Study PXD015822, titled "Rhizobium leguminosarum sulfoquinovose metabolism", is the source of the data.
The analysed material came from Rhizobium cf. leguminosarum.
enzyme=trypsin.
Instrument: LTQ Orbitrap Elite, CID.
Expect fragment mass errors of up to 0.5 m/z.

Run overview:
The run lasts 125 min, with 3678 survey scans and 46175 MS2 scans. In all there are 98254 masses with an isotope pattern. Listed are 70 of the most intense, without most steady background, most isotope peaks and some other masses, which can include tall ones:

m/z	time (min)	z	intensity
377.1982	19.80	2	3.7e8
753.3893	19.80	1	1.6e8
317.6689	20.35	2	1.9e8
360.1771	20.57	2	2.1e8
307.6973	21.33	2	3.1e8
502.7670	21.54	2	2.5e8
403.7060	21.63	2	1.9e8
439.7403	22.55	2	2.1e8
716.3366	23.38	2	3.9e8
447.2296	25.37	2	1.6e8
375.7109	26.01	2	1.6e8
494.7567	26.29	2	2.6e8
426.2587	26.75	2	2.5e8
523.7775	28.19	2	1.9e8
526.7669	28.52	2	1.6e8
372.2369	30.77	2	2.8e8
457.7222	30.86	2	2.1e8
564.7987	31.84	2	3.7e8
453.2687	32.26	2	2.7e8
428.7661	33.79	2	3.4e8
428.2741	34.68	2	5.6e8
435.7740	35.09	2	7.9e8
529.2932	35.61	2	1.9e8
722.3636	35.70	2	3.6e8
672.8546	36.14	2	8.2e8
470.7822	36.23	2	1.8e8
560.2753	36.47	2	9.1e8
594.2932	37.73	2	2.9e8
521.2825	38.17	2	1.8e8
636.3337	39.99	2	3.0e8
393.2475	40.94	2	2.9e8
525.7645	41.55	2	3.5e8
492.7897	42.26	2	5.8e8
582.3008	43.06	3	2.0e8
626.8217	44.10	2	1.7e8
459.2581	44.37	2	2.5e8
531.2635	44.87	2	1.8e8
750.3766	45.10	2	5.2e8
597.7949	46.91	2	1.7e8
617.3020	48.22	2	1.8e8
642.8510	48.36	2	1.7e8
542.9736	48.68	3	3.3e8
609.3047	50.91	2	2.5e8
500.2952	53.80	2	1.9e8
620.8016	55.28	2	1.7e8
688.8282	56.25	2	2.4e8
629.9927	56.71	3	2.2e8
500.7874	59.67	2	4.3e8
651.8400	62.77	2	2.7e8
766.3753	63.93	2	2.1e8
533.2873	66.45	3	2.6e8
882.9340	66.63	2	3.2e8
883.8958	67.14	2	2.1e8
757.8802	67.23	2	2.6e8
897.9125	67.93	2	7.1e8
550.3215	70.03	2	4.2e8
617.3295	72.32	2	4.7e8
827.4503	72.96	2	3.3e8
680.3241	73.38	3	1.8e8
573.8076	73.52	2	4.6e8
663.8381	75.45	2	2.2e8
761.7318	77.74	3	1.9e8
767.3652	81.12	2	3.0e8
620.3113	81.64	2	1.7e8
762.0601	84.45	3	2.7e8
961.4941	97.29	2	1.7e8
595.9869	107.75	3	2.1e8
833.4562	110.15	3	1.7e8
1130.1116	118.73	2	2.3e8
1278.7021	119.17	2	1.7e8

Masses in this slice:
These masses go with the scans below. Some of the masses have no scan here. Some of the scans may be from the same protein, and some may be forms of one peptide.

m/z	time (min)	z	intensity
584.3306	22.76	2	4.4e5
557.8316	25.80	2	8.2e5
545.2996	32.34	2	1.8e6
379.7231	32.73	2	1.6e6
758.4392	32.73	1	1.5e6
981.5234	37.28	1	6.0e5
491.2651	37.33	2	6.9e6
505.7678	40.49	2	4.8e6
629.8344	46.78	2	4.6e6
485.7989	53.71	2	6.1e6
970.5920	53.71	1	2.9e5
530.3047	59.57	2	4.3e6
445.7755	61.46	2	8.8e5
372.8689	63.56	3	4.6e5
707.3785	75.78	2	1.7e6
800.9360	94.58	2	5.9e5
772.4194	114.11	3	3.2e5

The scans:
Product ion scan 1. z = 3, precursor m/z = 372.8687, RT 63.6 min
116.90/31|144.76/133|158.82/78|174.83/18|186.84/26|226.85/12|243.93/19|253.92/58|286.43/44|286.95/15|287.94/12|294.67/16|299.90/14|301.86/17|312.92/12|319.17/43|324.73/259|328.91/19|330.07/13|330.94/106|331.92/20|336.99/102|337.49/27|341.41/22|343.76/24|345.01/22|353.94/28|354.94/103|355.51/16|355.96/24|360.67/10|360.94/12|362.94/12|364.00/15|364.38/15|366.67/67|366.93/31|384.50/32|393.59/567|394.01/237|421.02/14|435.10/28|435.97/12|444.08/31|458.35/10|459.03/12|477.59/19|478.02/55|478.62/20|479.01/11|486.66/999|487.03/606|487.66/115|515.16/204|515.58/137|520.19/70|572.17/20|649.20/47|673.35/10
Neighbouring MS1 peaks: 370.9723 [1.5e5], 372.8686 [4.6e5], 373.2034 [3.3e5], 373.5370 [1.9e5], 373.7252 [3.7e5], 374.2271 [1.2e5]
Peak annotations: 435.10: y3; 286.43: y4++; 336.99: y5++; 393.59: y6++; 486.66: y7++; 324.73: y7+++; 515.16: y8++; 144.76: b2; 330.94: b3; 444.08: b4; 116.90: a2; 158.82: W immonium
Peptide: SGWLTHIFR
Posterior probability: 0.50
Runners-up: SGWITHIFR - 0.50
Mass alone cannot separate the I and L versions.
Source protein: Acetyltransferase (A4A59_06485, A0A154ISK3, Rhizobium leguminosarum)

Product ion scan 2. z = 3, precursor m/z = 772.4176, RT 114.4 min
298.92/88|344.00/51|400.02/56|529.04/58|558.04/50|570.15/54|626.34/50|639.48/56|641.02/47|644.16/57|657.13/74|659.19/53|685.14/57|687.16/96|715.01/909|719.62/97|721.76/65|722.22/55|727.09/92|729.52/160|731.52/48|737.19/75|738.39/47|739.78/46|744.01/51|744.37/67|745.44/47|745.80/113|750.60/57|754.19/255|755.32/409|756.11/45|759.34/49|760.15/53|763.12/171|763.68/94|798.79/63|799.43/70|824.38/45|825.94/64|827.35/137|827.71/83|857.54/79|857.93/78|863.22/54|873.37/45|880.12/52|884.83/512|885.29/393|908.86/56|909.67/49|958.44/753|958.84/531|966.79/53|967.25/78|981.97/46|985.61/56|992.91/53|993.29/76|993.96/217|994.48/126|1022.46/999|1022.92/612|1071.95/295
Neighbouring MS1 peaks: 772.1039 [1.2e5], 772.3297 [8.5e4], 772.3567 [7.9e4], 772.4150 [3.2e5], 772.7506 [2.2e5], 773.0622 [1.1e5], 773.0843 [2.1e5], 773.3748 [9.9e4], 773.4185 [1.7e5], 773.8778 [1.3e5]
Peak annotations: -
Peptide: unknown

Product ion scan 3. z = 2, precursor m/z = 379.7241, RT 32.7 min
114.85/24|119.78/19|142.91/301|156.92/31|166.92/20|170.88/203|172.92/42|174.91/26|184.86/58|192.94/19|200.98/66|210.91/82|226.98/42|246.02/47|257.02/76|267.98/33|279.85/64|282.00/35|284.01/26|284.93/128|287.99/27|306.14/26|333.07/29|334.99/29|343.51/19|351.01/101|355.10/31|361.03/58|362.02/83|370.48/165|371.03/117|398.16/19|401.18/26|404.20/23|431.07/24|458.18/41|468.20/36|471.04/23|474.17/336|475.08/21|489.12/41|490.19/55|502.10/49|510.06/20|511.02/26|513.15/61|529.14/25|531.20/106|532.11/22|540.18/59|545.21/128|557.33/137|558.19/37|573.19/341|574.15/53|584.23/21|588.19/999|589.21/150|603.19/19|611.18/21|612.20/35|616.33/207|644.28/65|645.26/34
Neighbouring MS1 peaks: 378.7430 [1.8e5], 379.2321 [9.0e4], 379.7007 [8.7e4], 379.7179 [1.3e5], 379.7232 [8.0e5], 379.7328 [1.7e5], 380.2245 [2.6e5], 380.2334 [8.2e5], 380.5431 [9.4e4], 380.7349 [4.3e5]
Peak annotations: 246.02: y2; 361.03: y3; 474.17: y4; 588.19: y5; 351.01: y6++; 170.88: b2; 284.93: b3; 398.16: b4; 513.15: b5; 612.20: b6; 267.98: b3-NH3; 142.91: a2; 257.02: a3; 584.23: a6; 370.48: parent-H2O++; 475.08: y4 M+1; 589.21: y5 M+1
Peptide: GINLDVK
Posterior probability: 0.98
Source protein: Amino acid ABC transporter ATP-binding protein (HLI17_03460, A0A7Y2R105, Rhizobium laguerreae)

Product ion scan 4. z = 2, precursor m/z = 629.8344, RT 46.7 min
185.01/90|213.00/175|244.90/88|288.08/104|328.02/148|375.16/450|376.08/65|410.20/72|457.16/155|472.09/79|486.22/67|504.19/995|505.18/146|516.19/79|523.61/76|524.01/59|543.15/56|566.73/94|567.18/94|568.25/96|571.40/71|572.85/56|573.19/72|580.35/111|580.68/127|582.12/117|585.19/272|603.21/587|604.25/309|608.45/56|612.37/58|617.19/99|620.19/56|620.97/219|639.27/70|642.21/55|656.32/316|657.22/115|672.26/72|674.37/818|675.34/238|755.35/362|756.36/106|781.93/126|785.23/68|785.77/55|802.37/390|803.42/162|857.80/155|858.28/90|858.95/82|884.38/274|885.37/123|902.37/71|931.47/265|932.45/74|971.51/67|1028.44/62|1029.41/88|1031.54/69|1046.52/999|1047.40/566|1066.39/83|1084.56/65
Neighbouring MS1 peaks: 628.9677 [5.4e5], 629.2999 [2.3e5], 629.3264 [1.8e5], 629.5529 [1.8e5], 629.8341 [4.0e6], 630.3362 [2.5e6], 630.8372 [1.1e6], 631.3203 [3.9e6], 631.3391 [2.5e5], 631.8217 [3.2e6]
Peak annotations: 288.08: y2; 375.16: y3; 504.19: y4; 603.21: y5; 674.37: y6; 802.37: y7; 931.47: y8; 1046.52: y9; 523.61: y9++; 580.35: y10++; 213.00: b2; 328.02: b3; 457.16: b4; 585.19: b5; 656.32: b6; 755.35: b7; 884.38: b8; 971.51: b9; 1084.56: b10; 486.22: y4-H2O; 1028.44: y9-H2O; 1029.41: y9-NH3; 567.18: b5-H2O; 568.25: b5-NH3; 639.27: b6-NH3; 1066.39: b10-H2O; 185.01: a2; 620.97: parent-H2O++; 376.08: y3 M+1; 505.18: y4 M+1; 604.25: y5 M+1; 657.22: b6 M+1; 675.34: y6 M+1; 756.36: b7 M+1; 803.42: y7 M+1; 885.37: b8 M+1; 932.45: y8 M+1; 1047.40: y9 M+1
Peptide: VLDEQAVESIR
Posterior probability: 0.99
Source protein: Gamma carbonic anhydrase family protein (HLI17_29310, A0A7Y2RAK1, Rhizobium laguerreae)

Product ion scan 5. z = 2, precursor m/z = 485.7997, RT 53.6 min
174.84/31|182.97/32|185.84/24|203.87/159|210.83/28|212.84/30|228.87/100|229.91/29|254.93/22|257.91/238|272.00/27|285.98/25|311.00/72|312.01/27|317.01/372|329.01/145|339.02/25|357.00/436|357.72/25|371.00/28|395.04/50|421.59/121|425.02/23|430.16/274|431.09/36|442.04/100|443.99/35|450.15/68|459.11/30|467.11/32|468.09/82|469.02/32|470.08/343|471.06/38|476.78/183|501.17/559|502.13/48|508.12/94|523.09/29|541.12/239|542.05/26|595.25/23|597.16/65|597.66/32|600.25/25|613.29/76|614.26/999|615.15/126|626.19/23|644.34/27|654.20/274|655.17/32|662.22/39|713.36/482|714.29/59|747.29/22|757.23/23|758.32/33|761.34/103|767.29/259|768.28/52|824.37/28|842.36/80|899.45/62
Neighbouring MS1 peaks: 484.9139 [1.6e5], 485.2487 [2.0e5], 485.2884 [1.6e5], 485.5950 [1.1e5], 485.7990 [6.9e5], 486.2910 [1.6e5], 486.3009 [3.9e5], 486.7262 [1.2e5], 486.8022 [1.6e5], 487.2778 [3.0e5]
Peak annotations: 203.87: y2; 317.01: y3; 430.16: y4; 501.17: y5; 614.26: y6; 713.36: y7; 842.36: y8; 421.59: y8++; 899.45: y9; 450.15: y9++; 257.91: b3; 357.00: b4; 470.08: b5; 541.12: b6; 654.20: b7; 767.29: b8; 339.02: b4-H2O; 523.09: b6-H2O; 329.01: a4; 626.19: a7; 476.78: parent-H2O++; 431.09: y4 M+1; 471.06: b5 M+1; 502.13: y5 M+1; 542.05: b6 M+1; 615.15: y6 M+1; 655.17: b7 M+1; 714.29: y7 M+1; 768.28: b8 M+1
Peptide: AGEVIAIIGK
Posterior probability: 0.99
Source protein: Amino acid ABC transporter ATP-binding protein (HLI17_03460, A0A7Y2R105, Rhizobium laguerreae)

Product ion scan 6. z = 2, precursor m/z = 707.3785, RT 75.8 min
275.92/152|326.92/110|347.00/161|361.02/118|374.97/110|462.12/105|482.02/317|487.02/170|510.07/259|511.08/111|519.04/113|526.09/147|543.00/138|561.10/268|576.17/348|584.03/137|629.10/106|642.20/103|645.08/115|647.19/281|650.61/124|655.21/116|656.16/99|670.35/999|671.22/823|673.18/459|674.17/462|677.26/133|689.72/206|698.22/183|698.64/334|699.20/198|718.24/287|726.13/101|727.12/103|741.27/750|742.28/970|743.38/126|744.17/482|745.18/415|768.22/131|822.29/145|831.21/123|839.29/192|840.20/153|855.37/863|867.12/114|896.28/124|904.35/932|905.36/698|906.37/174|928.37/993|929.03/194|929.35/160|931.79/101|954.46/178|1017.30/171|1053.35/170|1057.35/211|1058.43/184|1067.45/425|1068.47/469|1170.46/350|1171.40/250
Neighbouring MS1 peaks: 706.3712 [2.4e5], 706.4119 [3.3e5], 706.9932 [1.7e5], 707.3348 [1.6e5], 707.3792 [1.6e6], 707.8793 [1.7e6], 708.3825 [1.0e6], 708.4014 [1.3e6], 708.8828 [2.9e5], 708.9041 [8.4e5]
Peak annotations: 361.02: y3; 670.35: y6; 741.27: y7; 904.35: y8; 1067.45: y9; 275.92: b3; 347.00: b4; 510.07: b5; 673.18: b6; 744.17: b7; 954.46: b9; 1053.35: b10; 655.21: b6-H2O; 726.13: b7-H2O; 698.22: parent-H2O++; 511.08: b5 M+1
Peptide: AFGAYYAPLVSVR
Posterior probability: 0.99
Source protein: Aldehyde-activating protein (A4U53_09885, A0A179B9M0, Rhizobium leguminosarum)

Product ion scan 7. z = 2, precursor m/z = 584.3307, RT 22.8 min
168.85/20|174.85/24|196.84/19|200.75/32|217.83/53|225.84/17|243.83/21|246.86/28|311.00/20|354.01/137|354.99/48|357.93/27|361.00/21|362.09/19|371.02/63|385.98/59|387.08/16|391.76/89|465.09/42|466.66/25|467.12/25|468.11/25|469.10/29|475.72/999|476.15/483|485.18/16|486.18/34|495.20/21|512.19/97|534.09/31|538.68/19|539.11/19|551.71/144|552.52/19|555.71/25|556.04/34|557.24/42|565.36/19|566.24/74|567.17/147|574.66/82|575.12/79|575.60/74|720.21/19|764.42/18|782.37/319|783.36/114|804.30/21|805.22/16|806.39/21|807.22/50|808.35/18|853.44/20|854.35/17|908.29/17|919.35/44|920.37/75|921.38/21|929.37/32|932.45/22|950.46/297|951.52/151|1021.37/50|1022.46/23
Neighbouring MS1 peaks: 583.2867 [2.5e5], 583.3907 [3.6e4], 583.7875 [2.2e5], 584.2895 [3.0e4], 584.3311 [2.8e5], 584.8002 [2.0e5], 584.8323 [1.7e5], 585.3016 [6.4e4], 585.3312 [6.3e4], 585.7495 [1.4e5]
Peak annotations: 361.00: y3; 557.24: y5; 782.37: y7; 391.76: y7++; 853.44: y8; 950.46: y9; 475.72: y9++; 555.71: y10++; 217.83: b2; 385.98: b4; 807.22: b8; 908.29: b9; 1021.37: b10; 932.45: y9-H2O; 465.09: b5-H2O; 357.93: a4; 387.08: b4 M+1; 783.36: y7 M+1; 808.35: b8 M+1; 951.52: y9 M+1; 1022.46: b10 M+1
Peptide: GC[Carbamidomethyl]PAPKPVTLK
Posterior probability: 0.99
Source protein: Acetyltransferase (A4A59_06485, A0A154ISK3, Rhizobium leguminosarum)

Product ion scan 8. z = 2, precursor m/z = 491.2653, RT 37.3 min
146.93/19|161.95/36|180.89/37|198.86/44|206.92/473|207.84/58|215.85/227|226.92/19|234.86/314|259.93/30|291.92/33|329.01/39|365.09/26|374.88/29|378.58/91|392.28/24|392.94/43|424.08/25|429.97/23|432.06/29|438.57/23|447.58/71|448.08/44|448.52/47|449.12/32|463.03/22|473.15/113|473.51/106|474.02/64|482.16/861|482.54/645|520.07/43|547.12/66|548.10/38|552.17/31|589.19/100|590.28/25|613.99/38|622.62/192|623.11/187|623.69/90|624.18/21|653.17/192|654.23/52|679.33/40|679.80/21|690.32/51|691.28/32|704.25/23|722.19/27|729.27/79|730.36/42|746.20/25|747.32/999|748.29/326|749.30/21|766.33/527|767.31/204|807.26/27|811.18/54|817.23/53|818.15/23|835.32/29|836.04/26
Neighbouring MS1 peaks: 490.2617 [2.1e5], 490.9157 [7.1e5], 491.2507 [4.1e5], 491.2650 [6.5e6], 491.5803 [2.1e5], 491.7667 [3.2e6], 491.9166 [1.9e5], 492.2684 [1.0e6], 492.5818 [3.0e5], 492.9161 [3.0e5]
Peak annotations: 146.93: y1; 589.19: y5; 690.32: y6; 747.32: y7; 234.86: b2; 291.92: b3; 392.94: b4; 623.11: b6; 722.19: b7; 835.32: b8; 729.27: y7-H2O; 704.25: b7-H2O; 817.23: b8-H2O; 206.92: a2; 807.26: a8; 482.16: parent-H2O++; 590.28: y5 M+1; 748.29: y7 M+1; 818.15: b8-H2O M+1
Peptide: SFGTTEVLK
Posterior probability: 0.99
Source protein: Amino acid ABC transporter ATP-binding protein (HLI17_03460, A0A7Y2R105, Rhizobium laguerreae)

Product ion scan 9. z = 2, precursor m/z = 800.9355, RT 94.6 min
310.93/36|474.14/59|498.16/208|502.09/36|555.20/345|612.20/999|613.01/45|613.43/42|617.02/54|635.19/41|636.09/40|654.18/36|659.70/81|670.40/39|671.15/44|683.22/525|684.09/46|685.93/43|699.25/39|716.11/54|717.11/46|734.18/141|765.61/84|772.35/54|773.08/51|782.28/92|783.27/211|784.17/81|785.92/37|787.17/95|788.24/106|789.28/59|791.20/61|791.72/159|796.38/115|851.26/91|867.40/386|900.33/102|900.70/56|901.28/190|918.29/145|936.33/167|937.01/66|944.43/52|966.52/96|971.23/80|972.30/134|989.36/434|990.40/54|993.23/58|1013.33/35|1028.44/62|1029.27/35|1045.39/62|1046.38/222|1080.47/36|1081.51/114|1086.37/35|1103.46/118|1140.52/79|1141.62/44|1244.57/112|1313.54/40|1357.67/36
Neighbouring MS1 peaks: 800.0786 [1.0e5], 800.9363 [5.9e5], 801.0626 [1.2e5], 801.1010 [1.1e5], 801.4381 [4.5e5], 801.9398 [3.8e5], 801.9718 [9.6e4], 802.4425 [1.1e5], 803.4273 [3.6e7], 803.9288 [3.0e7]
Peak annotations: 498.16: y4; 555.20: y5; 612.20: y6; 683.22: y7; 796.38: y8; 867.40: y9; 966.52: y10; 1081.51: y11; 1244.57: y12; 1357.67: y13; 635.19: b5; 734.18: b6; 918.29: b8; 989.36: b9; 1046.38: b10; 1103.46: b11; 1313.54: b13; 502.09: b4-H2O; 716.11: b6-H2O; 787.17: b7-H2O; 788.24: b7-NH3; 900.33: b8-H2O; 901.28: b8-NH3; 972.30: b9-NH3; 1028.44: b10-H2O; 1086.37: b11-NH3; 791.72: parent-H2O++; 613.01: y6 M+1; 684.09: y7 M+1; 789.28: b7-NH3 M+1; 990.40: b9 M+1
Peptide: ENLYDVALAGGPLLR
Posterior probability: 0.99
Source protein: ABC transporter ATP-binding protein (B5P46_00765, A0A4Q1UH34, Rhizobium leguminosarum)

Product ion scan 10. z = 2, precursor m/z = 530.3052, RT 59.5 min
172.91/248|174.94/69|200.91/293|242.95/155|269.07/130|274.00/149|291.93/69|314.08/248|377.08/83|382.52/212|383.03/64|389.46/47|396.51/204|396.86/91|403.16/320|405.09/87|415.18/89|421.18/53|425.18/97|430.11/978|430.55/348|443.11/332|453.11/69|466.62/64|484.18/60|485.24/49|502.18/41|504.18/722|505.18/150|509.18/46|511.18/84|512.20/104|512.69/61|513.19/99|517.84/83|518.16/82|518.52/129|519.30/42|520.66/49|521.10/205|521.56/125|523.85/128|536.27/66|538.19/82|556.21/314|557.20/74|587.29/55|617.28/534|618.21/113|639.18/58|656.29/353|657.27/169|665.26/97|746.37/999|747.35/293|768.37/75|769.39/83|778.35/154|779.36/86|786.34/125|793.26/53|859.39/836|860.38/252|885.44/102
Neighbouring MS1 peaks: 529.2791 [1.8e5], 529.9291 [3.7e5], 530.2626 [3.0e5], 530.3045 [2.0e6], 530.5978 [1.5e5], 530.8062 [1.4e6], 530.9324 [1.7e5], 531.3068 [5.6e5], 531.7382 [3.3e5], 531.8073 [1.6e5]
Peak annotations: 174.94: y1; 274.00: y2; 403.16: y3; 504.18: y4; 617.28: y5; 746.37: y6; 859.39: y7; 430.11: y7++; 200.91: b2; 314.08: b3; 443.11: b4; 556.21: b5; 786.34: b7; 885.44: b8; 421.18: y7-H2O++; 425.18: b4-H2O; 538.19: b5-H2O; 639.18: b6-H2O; 768.37: b7-H2O; 415.18: a4; 521.10: parent-H2O++; 505.18: y4 M+1; 557.20: b5 M+1; 618.21: y5 M+1; 747.35: y6 M+1; 860.38: y7 M+1
Peptide: SLIEITEVR
Posterior probability: 0.99
Source protein: Amino acid ABC transporter ATP-binding protein (HLI17_03460, A0A7Y2R105, Rhizobium laguerreae)

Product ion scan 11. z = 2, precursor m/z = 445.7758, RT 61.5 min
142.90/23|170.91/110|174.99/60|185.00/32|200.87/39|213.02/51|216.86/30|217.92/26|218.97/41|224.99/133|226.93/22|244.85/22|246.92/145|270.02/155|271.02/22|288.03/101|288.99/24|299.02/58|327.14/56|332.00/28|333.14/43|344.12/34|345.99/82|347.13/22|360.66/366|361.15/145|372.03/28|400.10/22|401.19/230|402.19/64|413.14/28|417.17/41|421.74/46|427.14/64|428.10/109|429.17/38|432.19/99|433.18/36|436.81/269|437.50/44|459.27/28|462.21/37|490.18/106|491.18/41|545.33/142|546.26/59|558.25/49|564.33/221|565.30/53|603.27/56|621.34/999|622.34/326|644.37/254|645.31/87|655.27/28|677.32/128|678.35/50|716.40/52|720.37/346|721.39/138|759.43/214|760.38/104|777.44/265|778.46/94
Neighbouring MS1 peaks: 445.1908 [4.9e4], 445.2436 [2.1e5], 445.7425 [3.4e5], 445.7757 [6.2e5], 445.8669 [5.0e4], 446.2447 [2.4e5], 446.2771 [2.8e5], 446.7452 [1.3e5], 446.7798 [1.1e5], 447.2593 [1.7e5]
Peak annotations: 174.99: y1; 288.03: y2; 401.19: y3; 564.33: y4; 621.34: y5; 720.37: y6; 360.66: y6++; 777.44: y7; 170.91: b2; 270.02: b3; 327.14: b4; 490.18: b5; 603.27: b6; 716.40: b7; 436.81: parent-H2O++; 402.19: y3 M+1; 491.18: b5 M+1; 565.30: y4 M+1; 622.34: y5 M+1; 721.39: y6 M+1; 778.46: y7 M+1
Peptide: LGVGYLLR
Posterior probability: 0.99
Source protein: Gfo/Idh/MocA family oxidoreductase (ELH90_02240, A0A7M3DPL4, Rhizobium leguminosarum)

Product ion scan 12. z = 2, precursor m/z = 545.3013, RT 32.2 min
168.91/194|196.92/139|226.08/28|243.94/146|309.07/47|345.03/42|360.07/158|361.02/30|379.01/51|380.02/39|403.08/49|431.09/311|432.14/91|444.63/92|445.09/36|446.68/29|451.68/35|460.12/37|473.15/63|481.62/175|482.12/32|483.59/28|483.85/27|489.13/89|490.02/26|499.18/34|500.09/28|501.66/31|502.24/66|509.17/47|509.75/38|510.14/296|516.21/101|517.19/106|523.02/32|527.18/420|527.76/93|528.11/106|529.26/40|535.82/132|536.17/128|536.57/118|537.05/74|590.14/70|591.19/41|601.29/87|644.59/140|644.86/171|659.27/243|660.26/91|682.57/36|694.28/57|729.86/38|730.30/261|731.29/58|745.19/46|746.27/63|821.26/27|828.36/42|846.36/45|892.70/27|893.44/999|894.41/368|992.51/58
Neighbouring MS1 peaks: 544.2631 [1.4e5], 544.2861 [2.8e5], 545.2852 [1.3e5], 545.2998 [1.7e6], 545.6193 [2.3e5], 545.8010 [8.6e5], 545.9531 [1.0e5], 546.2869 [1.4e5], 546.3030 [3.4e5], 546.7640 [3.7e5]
Peak annotations: 243.94: y2; 345.03: y3; 432.14: y4; 489.13: y5; 659.27: y7; 730.30: y8; 893.44: y9; 992.51: y10; 196.92: b2; 360.07: b3; 431.09: b4; 601.29: b6; 745.19: b8; 846.36: b9; 226.08: y2-H2O; 828.36: b9-H2O; 168.91: a2; 403.08: a4; 516.21: a5; 536.17: parent-H2O++; 361.02: b3 M+1; 490.02: y5 M+1; 660.26: y7 M+1; 731.29: y8 M+1; 894.41: y9 M+1
Peptide: PVYALGGSTPK
Posterior probability: 0.99
Source protein: Gamma carbonic anhydrase family protein (HLI17_29310, A0A7Y2RAK1, Rhizobium laguerreae)

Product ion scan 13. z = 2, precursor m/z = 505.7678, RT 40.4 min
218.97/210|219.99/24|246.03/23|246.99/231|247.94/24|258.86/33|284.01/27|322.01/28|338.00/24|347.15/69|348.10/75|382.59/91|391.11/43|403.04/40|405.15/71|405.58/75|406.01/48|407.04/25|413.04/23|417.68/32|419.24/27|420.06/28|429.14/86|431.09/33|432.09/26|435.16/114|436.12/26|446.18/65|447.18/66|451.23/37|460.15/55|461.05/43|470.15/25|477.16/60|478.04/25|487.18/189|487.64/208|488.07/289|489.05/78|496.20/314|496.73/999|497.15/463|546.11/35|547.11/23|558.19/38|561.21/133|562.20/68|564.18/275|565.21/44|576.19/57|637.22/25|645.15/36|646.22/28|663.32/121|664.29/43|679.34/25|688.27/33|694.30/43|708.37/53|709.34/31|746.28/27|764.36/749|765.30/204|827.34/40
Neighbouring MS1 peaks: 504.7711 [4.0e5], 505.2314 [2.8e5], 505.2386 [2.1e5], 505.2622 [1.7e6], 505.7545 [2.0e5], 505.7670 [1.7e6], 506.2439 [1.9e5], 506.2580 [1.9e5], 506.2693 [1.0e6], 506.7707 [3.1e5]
Peak annotations: 435.16: y3; 564.18: y4; 663.32: y5; 764.36: y6; 382.59: y6++; 246.99: b2; 348.10: b3; 447.18: b4; 576.19: b5; 746.28: y6-H2O; 429.14: b4-H2O; 558.19: b5-H2O; 218.97: a2; 496.73: parent-H2O++; 436.12: y3 M+1; 565.21: y4 M+1; 664.29: y5 M+1; 765.30: y6 M+1
Peptide: FVTVEPYR
Posterior probability: 0.99
Source protein: Acetyltransferase (A4A59_06485, A0A154ISK3, Rhizobium leguminosarum)

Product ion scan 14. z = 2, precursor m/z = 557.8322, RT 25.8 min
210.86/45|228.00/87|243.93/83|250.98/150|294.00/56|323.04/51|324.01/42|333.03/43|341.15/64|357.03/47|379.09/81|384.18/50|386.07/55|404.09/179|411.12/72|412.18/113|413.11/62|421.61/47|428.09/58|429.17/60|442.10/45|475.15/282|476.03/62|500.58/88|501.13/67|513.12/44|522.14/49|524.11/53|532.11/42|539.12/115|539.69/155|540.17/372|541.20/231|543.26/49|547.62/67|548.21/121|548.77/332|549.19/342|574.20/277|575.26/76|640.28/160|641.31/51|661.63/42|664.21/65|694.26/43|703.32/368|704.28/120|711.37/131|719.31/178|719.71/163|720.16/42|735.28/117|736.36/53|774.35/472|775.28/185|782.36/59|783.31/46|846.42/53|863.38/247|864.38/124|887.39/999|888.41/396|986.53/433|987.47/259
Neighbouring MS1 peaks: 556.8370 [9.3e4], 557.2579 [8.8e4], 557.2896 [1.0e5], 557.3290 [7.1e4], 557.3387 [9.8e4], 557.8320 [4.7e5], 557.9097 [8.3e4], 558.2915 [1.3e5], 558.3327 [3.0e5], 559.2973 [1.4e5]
Peak annotations: 333.03: y3; 404.09: y4; 475.15: y5; 574.20: y6; 703.32: y7; 774.35: y8; 887.39: y9; 986.53: y10; 228.00: b2; 341.15: b3; 412.18: b4; 640.28: b6; 711.37: b7; 782.36: b8; 386.07: y4-H2O; 524.11: b5-NH3; 694.26: b7-NH3; 384.18: a4; 549.19: parent-H2O++; 476.03: y5 M+1; 575.26: y6 M+1; 641.31: b6 M+1; 704.28: y7 M+1; 775.28: y8 M+1; 888.41: y9 M+1; 987.47: y10 M+1
Peptide: KVLAEVAATGR
Posterior probability: 0.99
Source protein: SspB family protein (A4A59_014840, A0ACD5EZA2, Rhizobium leguminosarum)

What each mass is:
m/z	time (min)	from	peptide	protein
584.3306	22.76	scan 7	GC[Carbamidomethyl]PAPKPVTLK	Acetyltransferase (A0A154ISK3)
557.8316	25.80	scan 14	KVLAEVAATGR	SspB family protein (A0ACD5EZA2)
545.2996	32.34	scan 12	PVYALGGSTPK	Gamma carbonic anhydrase family protein (A0A7Y2RAK1)
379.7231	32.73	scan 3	GINLDVK	Amino acid ABC transporter ATP-binding protein (A0A7Y2R105)
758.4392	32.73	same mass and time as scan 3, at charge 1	GINLDVK	Amino acid ABC transporter ATP-binding protein (A0A7Y2R105)
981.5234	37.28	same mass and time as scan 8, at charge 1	SFGTTEVLK	Amino acid ABC transporter ATP-binding protein (A0A7Y2R105)
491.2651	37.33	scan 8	SFGTTEVLK	Amino acid ABC transporter ATP-binding protein (A0A7Y2R105)
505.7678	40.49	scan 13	FVTVEPYR	Acetyltransferase (A0A154ISK3)
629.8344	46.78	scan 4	VLDEQAVESIR	Gamma carbonic anhydrase family protein (A0A7Y2RAK1)
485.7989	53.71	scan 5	AGEVIAIIGK	Amino acid ABC transporter ATP-binding protein (A0A7Y2R105)
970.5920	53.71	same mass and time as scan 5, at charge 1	AGEVIAIIGK	Amino acid ABC transporter ATP-binding protein (A0A7Y2R105)
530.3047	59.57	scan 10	SLIEITEVR	Amino acid ABC transporter ATP-binding protein (A0A7Y2R105)
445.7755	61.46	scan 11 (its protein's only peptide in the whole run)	LGVGYLLR	Gfo/Idh/MocA family oxidoreductase (A0A7M3DPL4) (rests on one peptide)
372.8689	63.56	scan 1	SGWLTHIFR (I or L uncertain)	Acetyltransferase (A0A154ISK3)
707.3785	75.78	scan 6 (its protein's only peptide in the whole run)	AFGAYYAPLVSVR	Aldehyde-activating protein (A0A179B9M0) (rests on one peptide)
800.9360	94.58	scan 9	ENLYDVALAGGPLLR	ABC transporter ATP-binding protein (A0A4Q1UH34)
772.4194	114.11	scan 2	unknown	-

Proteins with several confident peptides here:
- Scans 1, 7 and 13: 3 peptides of Acetyltransferase (A4A59_06485, A0A154ISK3, Rhizobium leguminosarum). These scans cover residues 9-19, 22-29 and 75-83 of its 231 residues.
- Scans 3, 5, 8 and 10: 4 peptides of Amino acid ABC transporter ATP-binding protein (HLI17_03460, A0A7Y2R105, Rhizobium laguerreae). These scans cover residues 2-10 and 12-37 of its 241 residues.
- Scans 4 and 12: 2 peptides of Gamma carbonic anhydrase family protein (HLI17_29310, A0A7Y2RAK1, Rhizobium laguerreae). These scans cover residues 2-12 and 145-155 of its 176 residues.